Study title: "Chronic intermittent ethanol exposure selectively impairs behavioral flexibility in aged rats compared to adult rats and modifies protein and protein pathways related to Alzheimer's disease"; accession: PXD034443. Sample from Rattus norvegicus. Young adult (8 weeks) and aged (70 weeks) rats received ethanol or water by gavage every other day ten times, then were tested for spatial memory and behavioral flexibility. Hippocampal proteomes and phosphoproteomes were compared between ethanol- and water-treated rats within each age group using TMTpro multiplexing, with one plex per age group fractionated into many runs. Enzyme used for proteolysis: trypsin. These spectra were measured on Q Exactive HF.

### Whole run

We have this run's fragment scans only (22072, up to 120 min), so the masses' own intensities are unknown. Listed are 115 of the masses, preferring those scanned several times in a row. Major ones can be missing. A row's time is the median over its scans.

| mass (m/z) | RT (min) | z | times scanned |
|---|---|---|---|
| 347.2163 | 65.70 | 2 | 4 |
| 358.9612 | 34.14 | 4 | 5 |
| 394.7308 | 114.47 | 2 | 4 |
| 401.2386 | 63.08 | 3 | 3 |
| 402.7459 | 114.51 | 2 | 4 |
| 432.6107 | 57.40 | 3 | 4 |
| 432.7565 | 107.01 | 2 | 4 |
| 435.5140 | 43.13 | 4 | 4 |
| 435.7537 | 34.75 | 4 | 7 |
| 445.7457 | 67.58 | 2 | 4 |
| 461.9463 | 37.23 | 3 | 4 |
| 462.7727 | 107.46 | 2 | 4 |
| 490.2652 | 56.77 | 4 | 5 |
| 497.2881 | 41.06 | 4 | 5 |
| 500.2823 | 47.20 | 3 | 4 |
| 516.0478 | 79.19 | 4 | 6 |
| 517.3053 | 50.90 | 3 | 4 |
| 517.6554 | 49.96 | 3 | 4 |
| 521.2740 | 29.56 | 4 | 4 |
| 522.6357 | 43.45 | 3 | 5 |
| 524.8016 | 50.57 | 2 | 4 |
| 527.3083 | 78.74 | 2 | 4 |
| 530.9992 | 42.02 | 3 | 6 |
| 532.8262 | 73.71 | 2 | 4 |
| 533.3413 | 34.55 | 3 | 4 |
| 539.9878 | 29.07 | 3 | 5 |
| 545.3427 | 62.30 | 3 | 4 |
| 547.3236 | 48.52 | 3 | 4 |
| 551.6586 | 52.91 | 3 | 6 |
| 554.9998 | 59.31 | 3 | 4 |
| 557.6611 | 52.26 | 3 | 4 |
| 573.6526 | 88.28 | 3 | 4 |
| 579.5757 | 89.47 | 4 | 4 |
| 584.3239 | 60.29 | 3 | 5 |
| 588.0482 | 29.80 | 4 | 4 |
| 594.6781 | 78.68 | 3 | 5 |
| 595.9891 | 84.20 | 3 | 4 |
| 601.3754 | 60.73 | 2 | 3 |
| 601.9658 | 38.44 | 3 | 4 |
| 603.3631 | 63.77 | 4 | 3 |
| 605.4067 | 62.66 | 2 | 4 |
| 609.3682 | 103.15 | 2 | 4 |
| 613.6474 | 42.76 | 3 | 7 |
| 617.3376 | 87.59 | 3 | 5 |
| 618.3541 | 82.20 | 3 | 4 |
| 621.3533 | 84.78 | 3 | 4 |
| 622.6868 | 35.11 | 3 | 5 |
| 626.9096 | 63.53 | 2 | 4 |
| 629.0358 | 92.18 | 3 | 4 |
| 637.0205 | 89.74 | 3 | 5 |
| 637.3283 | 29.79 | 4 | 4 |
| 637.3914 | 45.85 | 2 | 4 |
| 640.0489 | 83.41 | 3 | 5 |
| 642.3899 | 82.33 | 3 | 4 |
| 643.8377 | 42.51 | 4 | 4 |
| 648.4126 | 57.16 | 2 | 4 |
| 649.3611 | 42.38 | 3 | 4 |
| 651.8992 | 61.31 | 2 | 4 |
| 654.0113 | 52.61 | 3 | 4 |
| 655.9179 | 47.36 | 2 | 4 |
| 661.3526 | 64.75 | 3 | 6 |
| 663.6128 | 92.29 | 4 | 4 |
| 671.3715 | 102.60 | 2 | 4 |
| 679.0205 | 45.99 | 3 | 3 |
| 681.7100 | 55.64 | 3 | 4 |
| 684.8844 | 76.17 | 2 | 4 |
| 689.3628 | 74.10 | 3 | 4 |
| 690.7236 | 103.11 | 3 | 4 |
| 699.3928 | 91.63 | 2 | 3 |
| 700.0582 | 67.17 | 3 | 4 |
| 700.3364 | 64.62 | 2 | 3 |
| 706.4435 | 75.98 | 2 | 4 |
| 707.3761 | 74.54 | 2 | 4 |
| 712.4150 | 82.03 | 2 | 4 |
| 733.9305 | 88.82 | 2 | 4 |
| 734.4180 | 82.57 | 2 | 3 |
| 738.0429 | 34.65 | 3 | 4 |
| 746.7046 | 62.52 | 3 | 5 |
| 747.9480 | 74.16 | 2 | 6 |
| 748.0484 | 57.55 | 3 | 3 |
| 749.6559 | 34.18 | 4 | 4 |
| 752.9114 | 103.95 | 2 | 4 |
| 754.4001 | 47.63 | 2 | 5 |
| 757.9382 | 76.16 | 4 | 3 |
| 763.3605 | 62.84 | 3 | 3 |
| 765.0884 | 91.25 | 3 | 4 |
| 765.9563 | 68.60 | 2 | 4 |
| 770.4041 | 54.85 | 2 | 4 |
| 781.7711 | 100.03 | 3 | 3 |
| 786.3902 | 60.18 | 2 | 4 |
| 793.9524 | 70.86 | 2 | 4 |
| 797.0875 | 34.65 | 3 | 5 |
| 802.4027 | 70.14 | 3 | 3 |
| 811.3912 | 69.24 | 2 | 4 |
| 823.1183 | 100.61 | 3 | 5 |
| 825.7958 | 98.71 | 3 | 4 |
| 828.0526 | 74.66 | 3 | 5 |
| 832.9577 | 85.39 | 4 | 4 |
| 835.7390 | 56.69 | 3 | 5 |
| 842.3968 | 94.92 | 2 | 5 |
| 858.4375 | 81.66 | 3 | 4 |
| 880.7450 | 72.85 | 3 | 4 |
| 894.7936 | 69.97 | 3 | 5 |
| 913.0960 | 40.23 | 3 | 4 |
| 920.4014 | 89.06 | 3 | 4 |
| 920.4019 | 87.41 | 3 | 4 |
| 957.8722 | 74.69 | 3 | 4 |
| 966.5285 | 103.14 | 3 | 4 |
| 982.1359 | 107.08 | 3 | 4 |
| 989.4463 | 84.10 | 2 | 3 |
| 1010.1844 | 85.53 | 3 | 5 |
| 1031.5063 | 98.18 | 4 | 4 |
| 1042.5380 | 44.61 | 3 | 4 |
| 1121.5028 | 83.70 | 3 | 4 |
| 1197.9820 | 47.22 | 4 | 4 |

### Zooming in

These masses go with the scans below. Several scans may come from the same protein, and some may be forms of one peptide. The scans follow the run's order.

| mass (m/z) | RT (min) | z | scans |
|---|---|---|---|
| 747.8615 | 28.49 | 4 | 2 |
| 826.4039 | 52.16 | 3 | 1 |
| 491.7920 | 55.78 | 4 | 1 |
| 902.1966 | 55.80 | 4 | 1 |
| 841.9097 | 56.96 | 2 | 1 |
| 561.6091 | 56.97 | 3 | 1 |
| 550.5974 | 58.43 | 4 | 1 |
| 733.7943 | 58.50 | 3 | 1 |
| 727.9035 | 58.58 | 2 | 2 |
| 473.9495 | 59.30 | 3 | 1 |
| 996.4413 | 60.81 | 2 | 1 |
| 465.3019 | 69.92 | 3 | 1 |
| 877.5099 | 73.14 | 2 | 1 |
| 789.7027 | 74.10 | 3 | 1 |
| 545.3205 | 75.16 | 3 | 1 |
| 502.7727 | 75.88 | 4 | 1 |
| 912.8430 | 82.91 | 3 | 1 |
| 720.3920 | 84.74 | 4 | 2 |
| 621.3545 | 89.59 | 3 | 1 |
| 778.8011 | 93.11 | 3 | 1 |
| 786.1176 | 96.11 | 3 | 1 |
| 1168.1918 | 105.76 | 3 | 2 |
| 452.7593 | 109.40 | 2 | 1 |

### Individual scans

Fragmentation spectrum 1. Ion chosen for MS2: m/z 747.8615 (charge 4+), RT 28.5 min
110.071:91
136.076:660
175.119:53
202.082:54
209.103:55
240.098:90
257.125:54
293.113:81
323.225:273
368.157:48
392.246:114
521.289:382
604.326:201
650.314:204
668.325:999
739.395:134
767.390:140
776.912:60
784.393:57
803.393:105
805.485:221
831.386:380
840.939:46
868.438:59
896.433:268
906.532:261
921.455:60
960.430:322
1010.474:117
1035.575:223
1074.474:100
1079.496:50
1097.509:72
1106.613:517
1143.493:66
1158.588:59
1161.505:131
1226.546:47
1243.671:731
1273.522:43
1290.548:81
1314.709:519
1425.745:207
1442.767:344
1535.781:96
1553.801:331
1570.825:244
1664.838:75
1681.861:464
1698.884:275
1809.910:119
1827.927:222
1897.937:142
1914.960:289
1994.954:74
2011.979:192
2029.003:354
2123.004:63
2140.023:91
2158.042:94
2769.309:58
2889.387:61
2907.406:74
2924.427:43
Peptide candidates: none found

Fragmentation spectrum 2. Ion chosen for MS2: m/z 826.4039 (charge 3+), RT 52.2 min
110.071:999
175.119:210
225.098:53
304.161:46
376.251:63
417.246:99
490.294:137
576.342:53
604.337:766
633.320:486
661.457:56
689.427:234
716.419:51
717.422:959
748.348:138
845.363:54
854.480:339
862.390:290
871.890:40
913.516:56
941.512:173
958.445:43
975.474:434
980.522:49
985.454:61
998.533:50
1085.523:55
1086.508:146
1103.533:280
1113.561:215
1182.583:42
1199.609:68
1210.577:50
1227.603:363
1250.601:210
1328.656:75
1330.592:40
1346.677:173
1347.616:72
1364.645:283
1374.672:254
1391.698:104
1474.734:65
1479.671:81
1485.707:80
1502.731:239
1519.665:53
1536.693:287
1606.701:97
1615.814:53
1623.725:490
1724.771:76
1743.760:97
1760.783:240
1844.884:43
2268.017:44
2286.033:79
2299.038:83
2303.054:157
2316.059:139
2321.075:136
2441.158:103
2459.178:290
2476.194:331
Peptide candidates:
  [TMTpro]-ANNLHSGDNFQLNDSEIER, probability 99%
Source protein: Oxysterol-binding protein (Osbpl8, A0A0G2JXN8)
Assigned peaks:
110.071 Imm-H
175.119 y1
225.098 int. HS
304.161 y2
376.251 b1
417.246 y3
490.294 b2
576.342 a3
604.337 b3
633.320 y5
689.427 a4
717.422 b4
748.348 y6
845.363 y7-NH3
854.480 b5
862.390 y7
871.890 y15-H2O++
913.516 a6
941.512 b6
958.445 y8-NH3
975.474 y8
980.522 b7-H2O
985.454 y17-H2O++
998.533 b7
1085.523 y9-H2O
1086.508 y9-NH3
1103.533 y9
1113.561 b8
1199.609 a9
1210.577 b9-NH3
1227.603 b9
1250.601 y10
1346.677 a10
1347.616 y11-NH3
1364.645 y11
1374.672 b10
1474.734 a11
1479.671 y12
1485.707 b11-NH3
1502.731 b11
1519.665 y13-NH3
1536.693 y13
1606.701 y14-NH3
1615.814 b12
1623.725 y14
1743.760 y15-NH3
1760.783 y15
1844.884 b14

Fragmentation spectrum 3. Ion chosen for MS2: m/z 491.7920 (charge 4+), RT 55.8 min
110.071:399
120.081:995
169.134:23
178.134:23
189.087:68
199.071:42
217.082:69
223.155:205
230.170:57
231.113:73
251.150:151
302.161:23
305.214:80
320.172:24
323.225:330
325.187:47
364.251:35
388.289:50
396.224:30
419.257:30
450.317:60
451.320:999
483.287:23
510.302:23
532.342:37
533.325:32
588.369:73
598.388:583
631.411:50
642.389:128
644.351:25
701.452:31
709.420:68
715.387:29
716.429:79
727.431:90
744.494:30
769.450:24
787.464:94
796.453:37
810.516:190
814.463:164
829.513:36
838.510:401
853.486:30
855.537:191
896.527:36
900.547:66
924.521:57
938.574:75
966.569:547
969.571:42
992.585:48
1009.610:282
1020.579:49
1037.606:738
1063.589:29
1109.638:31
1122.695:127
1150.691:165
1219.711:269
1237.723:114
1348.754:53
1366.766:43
Peptide candidates:
  [TMTpro]-HISPVQALSEFK[TMTpro], probability 99%
Source protein: Catenin alpha-2 (Ctnna2, A0ABK0LEF9)
Assigned peaks:
110.071 Imm-H
120.081 Imm-F
189.087 int. SE-CO
199.071 int. SE-H2O
217.082 int. SE
305.214 whole tag
325.187 int. PVQ
396.224 int. PVQA
451.320 y1
510.302 b7-H2O++
598.388 y2
642.389 b3
709.420 y3-H2O
727.431 y3
796.453 y4-H2O
810.516 a5
814.463 y4
838.510 b5
938.574 a6
966.569 b6
1009.610 a7
1020.579 b7-NH3
1037.606 b7
1122.695 a8
1150.691 b8
1219.711 b9-H2O
1237.723 b9
1348.754 b10-H2O
1366.766 b10

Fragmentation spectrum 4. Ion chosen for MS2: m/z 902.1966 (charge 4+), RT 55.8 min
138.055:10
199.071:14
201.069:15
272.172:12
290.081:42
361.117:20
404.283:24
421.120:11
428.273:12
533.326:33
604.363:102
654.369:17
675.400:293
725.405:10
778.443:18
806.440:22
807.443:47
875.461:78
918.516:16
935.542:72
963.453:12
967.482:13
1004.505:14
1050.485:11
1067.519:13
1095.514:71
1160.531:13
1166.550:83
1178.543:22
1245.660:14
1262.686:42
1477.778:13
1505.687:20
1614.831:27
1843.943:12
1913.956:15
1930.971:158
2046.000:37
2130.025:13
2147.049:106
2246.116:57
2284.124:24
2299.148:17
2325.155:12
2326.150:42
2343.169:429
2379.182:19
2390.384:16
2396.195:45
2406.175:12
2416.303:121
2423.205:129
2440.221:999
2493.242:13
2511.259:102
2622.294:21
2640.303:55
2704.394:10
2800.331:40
Peptide candidates:
  [TMTpro]-VEAAMC[Carbamidomethyl]EAPPVTDSTQHSQPTEPLAPERPR, probability 99%
Source protein: CD99 antigen-like protein 2 (Cd99l2, Q8R1R5)
Assigned peaks:
272.172 y2
290.081 int. C[Carbamidomethyl]E
361.117 int. C[Carbamidomethyl]EA
404.283 b1
421.120 int. MC[Carbamidomethyl]E
428.273 y3
533.326 b2
604.363 b3
654.369 y5
675.400 b4
725.405 y6
778.443 a5
806.440 b5
918.516 y8-NH3
935.542 y8
1067.519 a7
1095.514 b7
1166.550 b8
1245.660 y11-NH3
1262.686 y11
1477.778 y13
1614.831 y14
1843.943 y16
1913.956 y17-NH3
1930.971 y17
2046.000 y18
2130.025 y19-NH3
2147.049 y19
2246.116 y20
2325.155 y21-H2O
2326.150 y21-NH3
2343.169 y21
2423.205 y22-NH3
2440.221 y22
2493.242 y23-H2O
2511.259 y23
2622.294 y24-H2O
2640.303 y24
2800.331 y25

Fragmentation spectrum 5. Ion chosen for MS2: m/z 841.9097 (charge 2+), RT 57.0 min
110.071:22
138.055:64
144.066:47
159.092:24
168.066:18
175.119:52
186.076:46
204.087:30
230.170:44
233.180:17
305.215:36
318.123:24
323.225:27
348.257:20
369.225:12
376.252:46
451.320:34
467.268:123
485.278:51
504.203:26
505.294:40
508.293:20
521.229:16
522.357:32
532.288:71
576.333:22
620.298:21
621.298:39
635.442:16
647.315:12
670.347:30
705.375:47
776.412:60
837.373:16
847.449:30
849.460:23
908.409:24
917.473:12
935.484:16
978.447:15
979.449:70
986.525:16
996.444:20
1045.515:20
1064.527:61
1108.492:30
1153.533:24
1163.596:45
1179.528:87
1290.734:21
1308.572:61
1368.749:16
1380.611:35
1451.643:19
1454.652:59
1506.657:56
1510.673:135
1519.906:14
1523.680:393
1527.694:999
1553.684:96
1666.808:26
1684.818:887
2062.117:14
Peptide candidates:
  [TMTpro]-AEAEAASEVWC[Carbamidomethyl]R, probability 90%
Source protein: ArfGAP with FG repeats 2 (Agfg2, A0A8I6GAX8)
Assigned peaks:
159.092 Imm-W
175.119 y1
305.215 whole tag
318.123 y2-NH3
348.257 a1
376.252 b1
504.203 y3-NH3
505.294 b2
521.229 y3
576.333 b3
620.298 y4
705.375 b4
776.412 b5
847.449 b6
978.447 y8
1045.515 b8-H2O

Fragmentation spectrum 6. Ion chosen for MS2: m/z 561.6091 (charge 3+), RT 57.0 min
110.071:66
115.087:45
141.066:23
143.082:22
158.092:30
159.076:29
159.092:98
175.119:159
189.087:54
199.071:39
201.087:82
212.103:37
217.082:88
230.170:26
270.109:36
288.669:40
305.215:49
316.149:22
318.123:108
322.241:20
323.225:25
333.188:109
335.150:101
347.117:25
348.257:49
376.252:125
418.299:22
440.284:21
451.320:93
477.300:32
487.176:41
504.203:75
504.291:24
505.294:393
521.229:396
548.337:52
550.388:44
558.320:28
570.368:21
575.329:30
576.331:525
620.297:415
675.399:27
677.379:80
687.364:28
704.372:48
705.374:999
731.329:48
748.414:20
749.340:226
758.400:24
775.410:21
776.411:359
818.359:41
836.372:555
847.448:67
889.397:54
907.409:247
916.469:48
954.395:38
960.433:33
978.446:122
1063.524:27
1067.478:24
Same neutral mass as scan 5, at another charge and at about the same time. The peaks in common include scan 5's b3, b4, b5, b6, y1, y3, y4 and y8.
Peptide candidates:
  [TMTpro]-AEAEAASEVWC[Carbamidomethyl]R, probability 99%
Source protein: ArfGAP with FG repeats 2 (Agfg2, A0A8I6GAX8)
Assigned peaks:
115.087 int. AA-CO
141.066 int. AS-H2O
143.082 int. AA
158.092 y1-NH3
159.076 int. AS
159.092 Imm-W
175.119 y1
189.087 int. SE-CO
199.071 int. SE-H2O
201.087 int. EA
217.082 int. SE
305.215 whole tag
316.149 int. SEV
318.123 y2-NH3
335.150 y2
347.117 int. WC[Carbamidomethyl]
348.257 a1
376.252 b1
477.300 a2
504.203 y3-NH3
505.294 b2
521.229 y3
548.337 a3
558.320 b3-H2O
576.331 b3
620.297 y4
677.379 a4
687.364 b4-H2O
705.374 b4
731.329 y5-H2O
748.414 a5
749.340 y5
758.400 b5-H2O
776.411 b5
818.359 y6-H2O
836.372 y6
847.448 b6
889.397 y7-H2O
907.409 y7
916.469 b7-H2O
960.433 y8-H2O
978.446 y8
1063.524 b8

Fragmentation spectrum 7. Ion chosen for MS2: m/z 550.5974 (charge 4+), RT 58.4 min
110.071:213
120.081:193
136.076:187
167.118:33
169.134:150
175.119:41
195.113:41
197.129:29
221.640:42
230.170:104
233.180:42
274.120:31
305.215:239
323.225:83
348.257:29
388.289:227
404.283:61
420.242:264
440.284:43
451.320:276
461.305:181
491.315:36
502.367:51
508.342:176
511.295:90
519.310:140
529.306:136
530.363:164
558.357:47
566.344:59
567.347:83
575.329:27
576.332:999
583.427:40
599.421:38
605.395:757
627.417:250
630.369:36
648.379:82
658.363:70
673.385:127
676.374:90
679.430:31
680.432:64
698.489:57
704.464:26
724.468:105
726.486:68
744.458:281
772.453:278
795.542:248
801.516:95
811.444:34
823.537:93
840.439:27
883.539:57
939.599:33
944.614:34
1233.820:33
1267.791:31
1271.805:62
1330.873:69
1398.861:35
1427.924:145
Peptide candidates:
  [TMTpro]-DVGPVPPK[TMTpro]PVPGK[TMTpro], probability 99%
Source protein: Disks large homolog 3 (Dlg3, Q62936)
Assigned peaks:
167.118 int. PP-CO
169.134 int. PV-CO
195.113 int. PP
197.129 int. PV
305.215 whole tag
420.242 b1
451.320 y1
491.315 a2
502.367 int. PK[TMTpro]-CO
508.342 y2
519.310 b2
530.363 int. PK[TMTpro]
576.332 b3
605.395 y3
627.417 int. PPK[TMTpro]
673.385 b4
704.464 y4
724.468 int. PPK[TMTpro]P
726.486 int. VPPK[TMTpro]
744.458 a5
772.453 b5
801.516 y5
823.537 int. PVPPK[TMTpro]
1233.820 y6
1330.873 y7
1398.861 b8
1427.924 y8

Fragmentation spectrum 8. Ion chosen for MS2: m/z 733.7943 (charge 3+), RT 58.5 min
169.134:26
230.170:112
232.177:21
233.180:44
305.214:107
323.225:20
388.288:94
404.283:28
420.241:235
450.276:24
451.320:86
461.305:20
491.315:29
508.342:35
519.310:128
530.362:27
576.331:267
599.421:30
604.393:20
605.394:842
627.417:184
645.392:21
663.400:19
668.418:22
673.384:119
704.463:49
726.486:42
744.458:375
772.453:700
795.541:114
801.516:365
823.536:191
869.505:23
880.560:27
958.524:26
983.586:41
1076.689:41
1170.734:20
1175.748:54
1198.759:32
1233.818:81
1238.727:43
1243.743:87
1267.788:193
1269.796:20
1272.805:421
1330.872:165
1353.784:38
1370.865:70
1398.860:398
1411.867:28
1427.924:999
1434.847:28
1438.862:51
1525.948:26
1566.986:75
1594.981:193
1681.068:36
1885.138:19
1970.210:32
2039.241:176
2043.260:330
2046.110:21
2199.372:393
The same neutral mass as scan 7, in a different charge state and at about the same time. Recurring here: that scan's y1, y2, y3, y4, y5, y6, y7 and y8.
Peptide candidates:
  [TMTpro]-DVGPVPPK[TMTpro]PVPGK[TMTpro], probability 99%
Source protein: Disks large homolog 3 (Dlg3, Q62936)
Assigned peaks:
305.214 whole tag
420.241 b1
451.320 y1
491.315 a2
508.342 y2
519.310 b2
530.362 int. PK[TMTpro]
576.331 b3
605.394 y3
627.417 int. PPK[TMTpro]
645.392 a4
673.384 b4
704.463 y4
726.486 int. VPPK[TMTpro]
744.458 a5
772.453 b5
801.516 y5
823.536 int. PVPPK[TMTpro]
869.505 b6
880.560 int. PK[TMTpro]PVPG
1233.818 y6
1330.872 y7
1370.865 a8
1398.860 b8
1427.924 y8
1566.986 a10
1594.981 b10
1681.068 y11
2199.372 prec

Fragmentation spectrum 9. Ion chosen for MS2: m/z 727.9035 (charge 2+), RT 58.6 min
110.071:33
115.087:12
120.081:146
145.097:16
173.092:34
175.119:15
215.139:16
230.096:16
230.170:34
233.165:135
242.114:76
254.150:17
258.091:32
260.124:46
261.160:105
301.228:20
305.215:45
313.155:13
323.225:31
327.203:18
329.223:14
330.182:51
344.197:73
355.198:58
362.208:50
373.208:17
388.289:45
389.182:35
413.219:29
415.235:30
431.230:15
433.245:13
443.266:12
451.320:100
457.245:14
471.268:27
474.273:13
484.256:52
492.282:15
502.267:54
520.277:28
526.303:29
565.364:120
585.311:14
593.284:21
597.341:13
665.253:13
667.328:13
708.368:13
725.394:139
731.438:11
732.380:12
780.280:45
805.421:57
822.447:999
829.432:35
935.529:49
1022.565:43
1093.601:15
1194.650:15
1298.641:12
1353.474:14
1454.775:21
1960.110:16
Peptide candidates:
  FITASLPC[Carbamidomethyl]NK[TMTpro], probability 99%
Source protein: Receptor-type tyrosine-protein phosphatase S (Ptprs, Q64605)
Assigned peaks:
120.081 Imm-F
145.097 int. TA-CO
173.092 int. TA
215.139 int. IT
230.096 int. PC[Carbamidomethyl]-CO
233.165 a2
242.114 int. TAS-H2O
258.091 int. PC[Carbamidomethyl]
260.124 int. TAS
261.160 b2
305.215 whole tag
344.197 b3-H2O
362.208 b3
373.208 int. ITAS
415.235 b4-H2O
433.245 b4
451.320 y1
492.282 a5
502.267 b5-H2O
520.277 b5
565.364 y2
708.368 y3-NH3
725.394 y3
805.421 y4-NH3
822.447 y4
935.529 y5
1022.565 y6
1093.601 y7
1194.650 y8

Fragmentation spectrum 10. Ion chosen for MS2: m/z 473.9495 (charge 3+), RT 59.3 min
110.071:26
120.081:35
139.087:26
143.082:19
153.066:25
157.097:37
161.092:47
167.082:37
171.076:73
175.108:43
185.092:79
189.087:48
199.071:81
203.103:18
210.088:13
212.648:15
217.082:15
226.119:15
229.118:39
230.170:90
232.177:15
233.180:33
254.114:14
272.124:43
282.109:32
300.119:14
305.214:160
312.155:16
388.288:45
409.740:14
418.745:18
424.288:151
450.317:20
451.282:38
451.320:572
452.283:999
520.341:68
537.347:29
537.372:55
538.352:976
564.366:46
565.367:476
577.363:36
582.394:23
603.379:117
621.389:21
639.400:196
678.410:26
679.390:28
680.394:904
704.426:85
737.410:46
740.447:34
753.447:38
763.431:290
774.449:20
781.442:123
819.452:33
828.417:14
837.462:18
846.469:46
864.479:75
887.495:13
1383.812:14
Peptide candidates:
  [TMTpro]-FIDTTSK[TMTpro], probability 99%
Source protein: Large ribosomal subunit protein uL3 (Rpl3, P21531)
Assigned peaks:
120.081 Imm-F
161.092 int. TS-CO
171.076 int. TS-H2O
175.108 int. TT-CO
185.092 int. TT-H2O
189.087 int. TS
199.071 int. DT-H2O
203.103 int. TT
217.082 int. DT
229.118 int. ID
305.214 whole tag
424.288 a1
451.320 y1
452.283 b1
520.341 y2-H2O
537.372 a2
538.352 y2
565.367 b2
621.389 y3-H2O
639.400 y3
680.394 b3
740.447 y4
753.447 a4
763.431 b4-H2O
781.442 b4
837.462 y5-H2O
864.479 b5-H2O

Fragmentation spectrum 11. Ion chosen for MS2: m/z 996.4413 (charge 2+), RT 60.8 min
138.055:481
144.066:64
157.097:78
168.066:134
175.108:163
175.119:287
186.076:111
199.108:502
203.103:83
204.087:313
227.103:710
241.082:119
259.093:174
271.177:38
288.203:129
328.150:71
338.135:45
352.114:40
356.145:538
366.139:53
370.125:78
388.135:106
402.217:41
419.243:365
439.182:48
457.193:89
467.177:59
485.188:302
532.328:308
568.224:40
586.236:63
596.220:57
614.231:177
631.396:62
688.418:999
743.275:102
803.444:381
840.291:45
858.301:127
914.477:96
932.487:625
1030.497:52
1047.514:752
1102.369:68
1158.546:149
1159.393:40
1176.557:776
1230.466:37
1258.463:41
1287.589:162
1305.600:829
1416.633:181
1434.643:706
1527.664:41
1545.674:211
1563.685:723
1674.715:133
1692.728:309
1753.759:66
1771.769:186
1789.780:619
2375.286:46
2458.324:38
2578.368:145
Peptide candidates:
  TTPEEEEEDEDGVIMIR, probability 99%
Source protein: Sodium/hydrogen exchanger 1 (Slc9a1, P26431)
Assigned peaks:
157.097 int. GV
175.108 a2
175.119 y1
199.108 int. TP
203.103 b2
227.103 int. PE
241.082 int. EE-H2O
259.093 int. EE
271.177 y2-NH3
288.203 y2
328.150 int. TPE
338.135 int. PEE-H2O
356.145 int. PEE
370.125 int. EEE-H2O
388.135 int. EEE
402.217 y3-NH3
419.243 y3
457.193 int. TPEE
485.188 int. PEEE
532.328 y4
614.231 int. PEEEE
631.396 y5
688.418 y6
743.275 int. PEEEEE
803.444 y7
914.477 y8-H2O
932.487 y8
1030.497 y9-NH3
1047.514 y9
1158.546 y10-H2O
1176.557 y10
1287.589 y11-H2O
1305.600 y11
1416.633 y12-H2O
1434.643 y12
1545.674 y13-H2O
1563.685 y13
1674.715 y14-H2O
1692.728 y14
1771.769 y15-H2O
1789.780 y15

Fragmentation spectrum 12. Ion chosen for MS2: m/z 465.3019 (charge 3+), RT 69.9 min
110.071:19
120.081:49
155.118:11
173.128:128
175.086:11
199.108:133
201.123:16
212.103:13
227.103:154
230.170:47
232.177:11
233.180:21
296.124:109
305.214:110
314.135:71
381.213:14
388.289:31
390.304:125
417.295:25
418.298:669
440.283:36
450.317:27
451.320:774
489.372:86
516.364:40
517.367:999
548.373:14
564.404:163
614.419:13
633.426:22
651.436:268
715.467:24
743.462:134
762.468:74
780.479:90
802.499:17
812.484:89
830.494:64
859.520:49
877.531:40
Peptide candidates:
  [TMTpro]-LVPESLK[TMTpro], probability 99%
Source protein: Spartin (Spart, E9PT90)
Assigned peaks:
173.128 int. SL-CO
199.108 int. PE-CO
201.123 int. SL
227.103 int. PE
296.124 int. PES-H2O
305.214 whole tag
314.135 int. PES
390.304 a1
418.298 b1
451.320 y1
489.372 a2
517.367 b2
564.404 y2
614.419 b3
633.426 y3-H2O
651.436 y3
715.467 a4
743.462 b4
762.468 y4-H2O
780.479 y4
802.499 a5
812.484 b5-H2O
830.494 b5
859.520 y5-H2O
877.531 y5

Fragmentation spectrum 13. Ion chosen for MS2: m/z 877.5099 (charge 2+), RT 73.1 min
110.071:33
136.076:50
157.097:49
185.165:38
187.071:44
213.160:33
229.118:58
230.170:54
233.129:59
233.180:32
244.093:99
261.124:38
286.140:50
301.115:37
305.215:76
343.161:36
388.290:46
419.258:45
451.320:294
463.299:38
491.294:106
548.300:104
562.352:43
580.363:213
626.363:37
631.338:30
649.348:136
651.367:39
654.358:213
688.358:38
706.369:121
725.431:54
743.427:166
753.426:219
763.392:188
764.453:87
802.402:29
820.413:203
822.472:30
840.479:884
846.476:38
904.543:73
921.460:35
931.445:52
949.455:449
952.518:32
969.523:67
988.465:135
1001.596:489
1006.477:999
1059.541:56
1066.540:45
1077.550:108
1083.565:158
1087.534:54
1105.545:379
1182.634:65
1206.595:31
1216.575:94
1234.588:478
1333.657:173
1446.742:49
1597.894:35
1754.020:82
Peptide candidates:
  [TMTpro]-WYVPPEQVK[TMTpro], probability 99%
Source protein: ArfGAP with FG repeats 2 (Agfg2, A0A8I6GAX8)
Assigned peaks:
136.076 Imm-Y
305.215 whole tag
451.320 y1
463.299 a1
491.294 b1
626.363 a2
654.358 b2
725.431 a3
753.426 b3
904.543 y5
1001.596 y6
1754.020 prec

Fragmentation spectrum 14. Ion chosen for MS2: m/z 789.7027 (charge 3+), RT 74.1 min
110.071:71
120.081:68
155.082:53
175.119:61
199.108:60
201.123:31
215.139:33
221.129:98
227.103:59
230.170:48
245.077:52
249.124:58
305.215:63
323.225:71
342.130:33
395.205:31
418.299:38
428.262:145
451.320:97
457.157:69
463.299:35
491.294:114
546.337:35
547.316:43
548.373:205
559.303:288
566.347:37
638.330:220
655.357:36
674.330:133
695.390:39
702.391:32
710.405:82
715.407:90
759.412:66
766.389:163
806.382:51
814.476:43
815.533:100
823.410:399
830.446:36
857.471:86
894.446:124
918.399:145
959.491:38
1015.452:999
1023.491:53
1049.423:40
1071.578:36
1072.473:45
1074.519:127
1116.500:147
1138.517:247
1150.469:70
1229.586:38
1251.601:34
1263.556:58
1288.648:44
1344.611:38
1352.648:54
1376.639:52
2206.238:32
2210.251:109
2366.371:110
Peptide candidates:
  [TMTpro]-WM[Oxidation]QGAEDLTPEDDMPVGR, probability 99%
Source protein: Receptor-type tyrosine-protein phosphatase S (Ptprs, Q64605)
Assigned peaks:
175.119 y1
199.108 int. TP
215.139 int. LT
227.103 int. PE
245.077 int. ED
305.215 whole tag
342.130 int. PED
428.262 y4
457.157 int. PEDD
463.299 a1
491.294 b1
559.303 y5
638.330 b2
674.330 y6
702.391 b3-CH4SO
759.412 b4-CH4SO
766.389 b3
806.382 b4-NH3
823.410 b4
830.446 b5-CH4SO
894.446 b5
918.399 y8
959.491 b6-CH4SO
1015.452 y9
1023.491 b6
1074.519 b7-CH4SO
1116.500 y10
1138.517 b7
1229.586 y11
1251.601 b8
1288.648 b9-CH4SO
1344.611 y12
1352.648 b9

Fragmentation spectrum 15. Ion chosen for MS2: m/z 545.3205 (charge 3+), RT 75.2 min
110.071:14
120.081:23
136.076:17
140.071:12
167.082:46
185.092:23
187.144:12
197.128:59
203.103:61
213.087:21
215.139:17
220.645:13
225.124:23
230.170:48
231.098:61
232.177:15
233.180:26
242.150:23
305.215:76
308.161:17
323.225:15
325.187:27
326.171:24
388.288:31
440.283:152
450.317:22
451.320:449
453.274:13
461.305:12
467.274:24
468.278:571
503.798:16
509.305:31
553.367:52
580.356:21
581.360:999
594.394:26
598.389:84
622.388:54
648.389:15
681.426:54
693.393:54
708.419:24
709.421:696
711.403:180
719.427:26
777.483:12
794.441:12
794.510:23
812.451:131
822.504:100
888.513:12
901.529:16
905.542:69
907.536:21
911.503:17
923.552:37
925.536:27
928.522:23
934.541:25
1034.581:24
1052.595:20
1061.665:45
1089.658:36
Peptide candidates:
  [TMTpro]-YIQLTEMK[TMTpro], probability 99%
Source protein: Tetratricopeptide repeat domain 9 (Ttc9, D3ZS76)
Assigned peaks:
136.076 Imm-Y
187.144 int. LT-CO
197.128 int. LT-H2O
203.103 int. TE-CO
213.087 int. TE-H2O
215.139 int. LT
231.098 int. TE
242.150 int. IQ
305.215 whole tag
440.283 a1
451.320 y1
468.278 b1
553.367 a2
581.360 b2
681.426 a3
693.393 y3-H2O
709.421 b3
711.403 y3
794.441 y4-H2O
794.510 a4
812.451 y4
822.504 b4
905.542 b5-H2O
923.552 b5
925.536 y5
1034.581 b6-H2O
1052.595 b6

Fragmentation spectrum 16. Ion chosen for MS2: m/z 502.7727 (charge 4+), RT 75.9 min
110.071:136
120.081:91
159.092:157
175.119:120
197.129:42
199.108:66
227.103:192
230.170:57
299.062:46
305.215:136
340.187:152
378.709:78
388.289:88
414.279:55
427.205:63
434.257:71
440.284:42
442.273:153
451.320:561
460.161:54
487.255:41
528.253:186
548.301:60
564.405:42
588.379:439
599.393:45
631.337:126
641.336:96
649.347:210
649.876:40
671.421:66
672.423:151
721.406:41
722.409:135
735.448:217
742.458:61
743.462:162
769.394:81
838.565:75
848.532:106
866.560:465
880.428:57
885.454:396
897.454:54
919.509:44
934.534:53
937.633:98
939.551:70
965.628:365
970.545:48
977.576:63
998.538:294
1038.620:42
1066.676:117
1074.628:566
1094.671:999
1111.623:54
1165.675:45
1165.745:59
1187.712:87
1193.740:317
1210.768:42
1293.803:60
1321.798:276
Peptide candidates:
  [TMTpro]-HWQELIQQLTHDR, probability 99%
Source protein: Lysosomal-trafficking regulator (Lyst, A0A8I6B436)
Assigned peaks:
110.071 Imm-H
159.092 Imm-W
175.119 y1
305.215 whole tag
378.709 b3++
414.279 a1
427.205 y3
442.273 b1
528.253 y4
641.336 y5
769.394 y6
880.428 y7-NH3
885.454 b4
897.454 y7
970.545 a5
998.538 b5
1111.623 b6

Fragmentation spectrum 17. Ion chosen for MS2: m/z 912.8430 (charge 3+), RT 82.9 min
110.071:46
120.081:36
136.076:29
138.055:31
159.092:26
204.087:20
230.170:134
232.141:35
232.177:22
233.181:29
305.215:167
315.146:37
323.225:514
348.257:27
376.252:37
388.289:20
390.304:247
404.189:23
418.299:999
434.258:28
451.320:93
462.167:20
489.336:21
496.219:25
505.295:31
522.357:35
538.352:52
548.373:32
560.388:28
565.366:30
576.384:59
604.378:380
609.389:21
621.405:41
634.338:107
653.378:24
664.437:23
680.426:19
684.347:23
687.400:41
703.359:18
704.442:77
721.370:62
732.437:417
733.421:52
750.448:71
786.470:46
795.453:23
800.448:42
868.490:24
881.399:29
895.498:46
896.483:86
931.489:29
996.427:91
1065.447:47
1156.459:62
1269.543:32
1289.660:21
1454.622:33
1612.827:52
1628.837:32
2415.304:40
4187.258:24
Peptide candidates: not identified

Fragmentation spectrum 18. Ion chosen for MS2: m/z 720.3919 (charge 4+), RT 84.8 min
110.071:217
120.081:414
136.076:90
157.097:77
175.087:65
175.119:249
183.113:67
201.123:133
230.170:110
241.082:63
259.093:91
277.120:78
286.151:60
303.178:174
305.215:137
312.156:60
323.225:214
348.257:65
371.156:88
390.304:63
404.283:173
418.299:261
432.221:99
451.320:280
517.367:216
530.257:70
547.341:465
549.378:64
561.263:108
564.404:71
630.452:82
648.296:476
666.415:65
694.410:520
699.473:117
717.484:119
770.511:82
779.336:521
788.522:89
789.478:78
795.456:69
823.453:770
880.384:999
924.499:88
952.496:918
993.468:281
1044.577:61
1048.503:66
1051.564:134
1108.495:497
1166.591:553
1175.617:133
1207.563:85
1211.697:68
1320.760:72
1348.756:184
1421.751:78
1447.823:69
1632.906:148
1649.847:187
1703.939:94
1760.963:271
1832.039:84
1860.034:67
Peptide candidates: no peptide assigned

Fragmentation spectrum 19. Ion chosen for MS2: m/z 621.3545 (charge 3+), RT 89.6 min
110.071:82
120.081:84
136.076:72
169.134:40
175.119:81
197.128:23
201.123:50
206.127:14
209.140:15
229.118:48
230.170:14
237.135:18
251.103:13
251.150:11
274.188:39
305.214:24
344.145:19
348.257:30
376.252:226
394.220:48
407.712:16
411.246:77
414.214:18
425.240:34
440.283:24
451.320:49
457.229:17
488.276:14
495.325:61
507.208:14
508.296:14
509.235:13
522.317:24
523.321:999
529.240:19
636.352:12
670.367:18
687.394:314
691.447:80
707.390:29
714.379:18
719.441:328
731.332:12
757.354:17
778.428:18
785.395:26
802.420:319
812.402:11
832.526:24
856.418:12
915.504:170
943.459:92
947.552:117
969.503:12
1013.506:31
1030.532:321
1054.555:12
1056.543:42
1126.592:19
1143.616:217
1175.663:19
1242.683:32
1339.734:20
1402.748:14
Peptide candidates:
  [TMTpro]-AFPVLDIDYLHVR, probability 99%
Source protein: Sodium/hydrogen exchanger 1 (Slc9a1, P26431)
Assigned peaks:
110.071 Imm-H
120.081 Imm-F
136.076 Imm-Y
169.134 int. PV-CO
175.119 y1
197.128 int. PV
201.123 int. LD-CO
206.127 y3++
209.140 int. HV-CO
229.118 int. LD
237.135 int. HV
251.150 int. LH
274.188 y2
305.214 whole tag
344.145 int. DID
348.257 a1
376.252 b1
394.220 y3-NH3
411.246 y3
414.214 int. YLH
425.240 int. PVLD
457.229 int. LDID
495.325 a2
507.208 int. DIDY
523.321 b2
529.240 int. DYLH
670.367 y11++
687.394 y5
691.447 a4
719.441 b4
785.395 y6-NH3
802.420 y6
832.526 b5
915.504 y7
947.552 b6
1013.506 y8-NH3
1030.532 y8
1126.592 y9-NH3
1143.616 y9
1175.663 b8
1242.683 y10
1339.734 y11

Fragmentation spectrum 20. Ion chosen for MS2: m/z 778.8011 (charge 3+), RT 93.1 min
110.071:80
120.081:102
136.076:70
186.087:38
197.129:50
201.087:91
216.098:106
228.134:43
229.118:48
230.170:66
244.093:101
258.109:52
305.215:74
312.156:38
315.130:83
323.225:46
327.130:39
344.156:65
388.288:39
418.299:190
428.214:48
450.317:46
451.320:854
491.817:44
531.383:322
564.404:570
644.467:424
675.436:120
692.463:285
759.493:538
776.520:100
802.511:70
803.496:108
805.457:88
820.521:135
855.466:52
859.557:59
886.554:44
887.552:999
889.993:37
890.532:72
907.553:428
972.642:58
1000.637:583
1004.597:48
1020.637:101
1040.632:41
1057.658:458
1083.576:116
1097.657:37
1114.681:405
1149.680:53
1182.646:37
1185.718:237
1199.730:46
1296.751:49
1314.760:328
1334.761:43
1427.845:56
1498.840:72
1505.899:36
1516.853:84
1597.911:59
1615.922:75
Peptide candidates:
  [TMTpro]-LLLDQLGGAEISQQIK[TMTpro], probability 99%
Source protein: Lysosomal-trafficking regulator (Lyst, A0A8I6B436)
Assigned peaks:
186.087 int. GGA
201.087 int. AE
216.098 int. SQ
228.134 int. LGG
229.118 int. LD
244.093 int. DQ
258.109 int. GAE
305.215 whole tag
315.130 int. GGAE
344.156 int. SQQ
418.299 b1
451.320 y1
531.383 b2
564.404 y2
644.467 b3
675.436 y3-NH3
692.463 y3
759.493 b4
802.511 y4-H2O
803.496 y4-NH3
820.521 y4
859.557 a5
887.552 b5
890.532 y5-NH3
907.553 y5
972.642 a6
1000.637 b6
1020.637 y6
1040.632 b7-NH3
1057.658 b7
1097.657 b8-NH3
1114.681 b8
1149.680 y7
1185.718 b9
1296.751 b10-H2O
1314.760 b10
1334.761 y10
1427.845 b11

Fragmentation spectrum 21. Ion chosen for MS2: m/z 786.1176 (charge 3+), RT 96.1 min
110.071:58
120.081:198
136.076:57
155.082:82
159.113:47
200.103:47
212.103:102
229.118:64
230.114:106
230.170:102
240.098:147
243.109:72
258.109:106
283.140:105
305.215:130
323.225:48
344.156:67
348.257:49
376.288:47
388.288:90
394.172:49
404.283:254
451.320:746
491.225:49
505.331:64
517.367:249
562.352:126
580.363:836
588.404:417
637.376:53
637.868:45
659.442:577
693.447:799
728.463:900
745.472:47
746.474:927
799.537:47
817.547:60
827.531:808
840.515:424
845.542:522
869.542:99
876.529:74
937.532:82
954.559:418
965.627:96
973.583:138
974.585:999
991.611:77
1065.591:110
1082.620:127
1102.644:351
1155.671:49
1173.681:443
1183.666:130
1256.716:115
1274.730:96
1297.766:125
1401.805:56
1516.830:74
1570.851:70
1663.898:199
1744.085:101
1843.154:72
Peptide candidates:
  [TMTpro]-VLAASVEQATQNFLEK[TMTpro], probability 99%
Source protein: Catenin alpha-2 (Ctnna2, A0ABK0LEF9)
Assigned peaks:
120.081 Imm-F
200.103 int. QA
212.103 int. TQ-H2O
229.118 int. VE
230.114 int. TQ
240.098 int. EQ-H2O
243.109 int. QN
258.109 int. EQ
305.215 whole tag
344.156 int. TQN
376.288 a1
404.283 b1
451.320 y1
491.225 int. TQNF
517.367 b2
562.352 y2-H2O
580.363 y2
588.404 b3
659.442 b4
693.447 y3
728.463 b5-H2O
746.474 b5
817.547 a6
827.531 b6-H2O
840.515 y4
845.542 b6
937.532 y5-NH3
954.559 y5
974.585 b7
1065.591 y6-NH3
1082.620 y6
1102.644 b8
1155.671 b9-H2O
1173.681 b9
1183.666 y7
1256.716 b10-H2O
1274.730 b10
1516.830 b12
1663.898 b13

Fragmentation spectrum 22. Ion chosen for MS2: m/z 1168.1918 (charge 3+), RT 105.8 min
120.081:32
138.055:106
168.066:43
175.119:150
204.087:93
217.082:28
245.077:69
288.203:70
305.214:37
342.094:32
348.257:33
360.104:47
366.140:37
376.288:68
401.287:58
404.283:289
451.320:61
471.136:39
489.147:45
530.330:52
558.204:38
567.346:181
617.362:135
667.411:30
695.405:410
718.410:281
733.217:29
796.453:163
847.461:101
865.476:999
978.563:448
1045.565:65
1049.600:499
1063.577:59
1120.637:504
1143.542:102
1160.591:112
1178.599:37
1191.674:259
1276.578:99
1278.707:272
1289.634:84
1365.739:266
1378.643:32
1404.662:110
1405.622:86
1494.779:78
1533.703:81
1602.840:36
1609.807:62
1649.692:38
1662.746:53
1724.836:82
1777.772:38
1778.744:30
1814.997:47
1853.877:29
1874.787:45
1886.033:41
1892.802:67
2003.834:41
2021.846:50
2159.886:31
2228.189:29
Peptide candidates:
  [TMTpro]-VYQTS[Phospho]PTDEDEEDDESSAAALFTSELLR, probability 98%
Source protein: non-specific serine/threonine protein kinase (Tnik, A0A0G2K490)
Assigned peaks:
120.081 Imm-F
175.119 y1
217.082 int. TD
245.077 int. DE
288.203 y2
305.214 whole tag
342.094 int. DED-H2O
360.104 int. DED
376.288 a1
401.287 y3
404.283 b1
489.147 int. DEDE
530.330 y4
558.204 int. PTDED
567.346 b2
617.362 y5
667.411 a3
695.405 b3
718.410 y6
796.453 b4
847.461 y7-H2O
865.476 y7
978.563 y8
1049.600 y9
1063.577 b7-H3PO4
1120.637 y10
1143.542 b7-H2O
1178.599 b8-H3PO4
1191.674 y11
1276.578 b8
1278.707 y12
1365.739 y13
1405.622 b9
1494.779 y14
1609.807 y15
1649.692 b11
1724.836 y16
1778.744 b12
1853.877 y17

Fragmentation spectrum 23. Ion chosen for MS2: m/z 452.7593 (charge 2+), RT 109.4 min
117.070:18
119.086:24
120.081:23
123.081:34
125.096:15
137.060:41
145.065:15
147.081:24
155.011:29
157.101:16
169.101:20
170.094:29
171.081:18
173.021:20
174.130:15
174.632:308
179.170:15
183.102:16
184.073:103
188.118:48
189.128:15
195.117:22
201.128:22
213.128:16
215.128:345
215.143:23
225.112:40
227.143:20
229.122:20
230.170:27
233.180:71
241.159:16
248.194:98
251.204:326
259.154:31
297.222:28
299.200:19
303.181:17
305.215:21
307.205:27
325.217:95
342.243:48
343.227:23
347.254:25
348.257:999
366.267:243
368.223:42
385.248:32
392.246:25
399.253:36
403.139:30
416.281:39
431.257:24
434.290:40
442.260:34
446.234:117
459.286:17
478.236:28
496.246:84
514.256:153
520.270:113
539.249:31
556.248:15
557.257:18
Peptide candidates: no reliable match

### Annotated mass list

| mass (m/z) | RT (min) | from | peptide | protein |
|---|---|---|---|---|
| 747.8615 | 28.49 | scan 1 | unknown | - |
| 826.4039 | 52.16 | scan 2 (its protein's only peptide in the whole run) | [TMTpro]-ANNLHSGDNFQLNDSEIER | Osbpl8 (rests on one peptide) |
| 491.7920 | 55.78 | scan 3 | [TMTpro]-HISPVQALSEFK[TMTpro] | Ctnna2 |
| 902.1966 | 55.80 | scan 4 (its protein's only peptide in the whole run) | [TMTpro]-VEAAMC[Carbamidomethyl]EAPPVTDSTQHSQPTEPLAPERPR | Cd99l2 (rests on one peptide) |
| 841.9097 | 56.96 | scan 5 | [TMTpro]-AEAEAASEVWC[Carbamidomethyl]R | Agfg2 |
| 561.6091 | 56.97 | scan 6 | [TMTpro]-AEAEAASEVWC[Carbamidomethyl]R | Agfg2 |
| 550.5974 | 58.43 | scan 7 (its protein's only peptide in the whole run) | [TMTpro]-DVGPVPPK[TMTpro]PVPGK[TMTpro] | Dlg3 (rests on one peptide) |
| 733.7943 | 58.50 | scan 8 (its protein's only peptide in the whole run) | [TMTpro]-DVGPVPPK[TMTpro]PVPGK[TMTpro] | Dlg3 (rests on one peptide) |
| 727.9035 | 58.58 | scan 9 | FITASLPC[Carbamidomethyl]NK[TMTpro] | Ptprs |
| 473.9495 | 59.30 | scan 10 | [TMTpro]-FIDTTSK[TMTpro] | Rpl3 |
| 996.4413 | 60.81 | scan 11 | TTPEEEEEDEDGVIMIR | Slc9a1 |
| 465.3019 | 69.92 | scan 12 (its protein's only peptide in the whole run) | [TMTpro]-LVPESLK[TMTpro] | Spart (rests on one peptide) |
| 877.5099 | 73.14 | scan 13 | [TMTpro]-WYVPPEQVK[TMTpro] | Agfg2 |
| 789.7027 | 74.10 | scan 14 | [TMTpro]-WM[Oxidation]QGAEDLTPEDDMPVGR | Ptprs |
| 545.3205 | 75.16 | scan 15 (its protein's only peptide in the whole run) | [TMTpro]-YIQLTEMK[TMTpro] | Ttc9 (rests on one peptide) |
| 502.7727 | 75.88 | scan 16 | [TMTpro]-HWQELIQQLTHDR | Lyst |
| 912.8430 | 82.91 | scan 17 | unknown | - |
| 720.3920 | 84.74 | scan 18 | unknown | - |
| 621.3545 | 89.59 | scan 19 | [TMTpro]-AFPVLDIDYLHVR | Slc9a1 |
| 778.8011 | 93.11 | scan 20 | [TMTpro]-LLLDQLGGAEISQQIK[TMTpro] | Lyst |
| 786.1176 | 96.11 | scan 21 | [TMTpro]-VLAASVEQATQNFLEK[TMTpro] | Ctnna2 |
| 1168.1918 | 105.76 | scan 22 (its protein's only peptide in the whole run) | [TMTpro]-VYQTS[Phospho]PTDEDEEDDESSAAALFTSELLR | Tnik (rests on one peptide) |
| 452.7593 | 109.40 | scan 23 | unknown | - |

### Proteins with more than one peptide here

- Scans 3 and 21: 2 peptides of Catenin alpha-2 (Ctnna2, A0ABK0LEF9). These scans cover residues 72-87 and 902-913 of its 918 residues.
- Scans 5, 6 and 13: 2 peptides of ArfGAP with FG repeats 2 (Agfg2, A0A8I6GAX8). These scans cover residues 20-31 and 145-153 of its 486 residues.
- Scans 9 and 14: 2 peptides of Receptor-type tyrosine-protein phosphatase S (Ptprs, Q64605). These scans cover residues 265-282 and 1656-1665 of its 1907 residues.
- Scans 11 and 19: 2 peptides of Sodium/hydrogen exchanger 1 (Slc9a1, P26431). These scans cover residues 92-104 and 754-770 of its 820 residues.
- Scans 16 and 20: 2 peptides of Lysosomal-trafficking regulator (Lyst, A0A8I6B436). These scans cover residues 618-633 and 2961-2973 of its 3840 residues.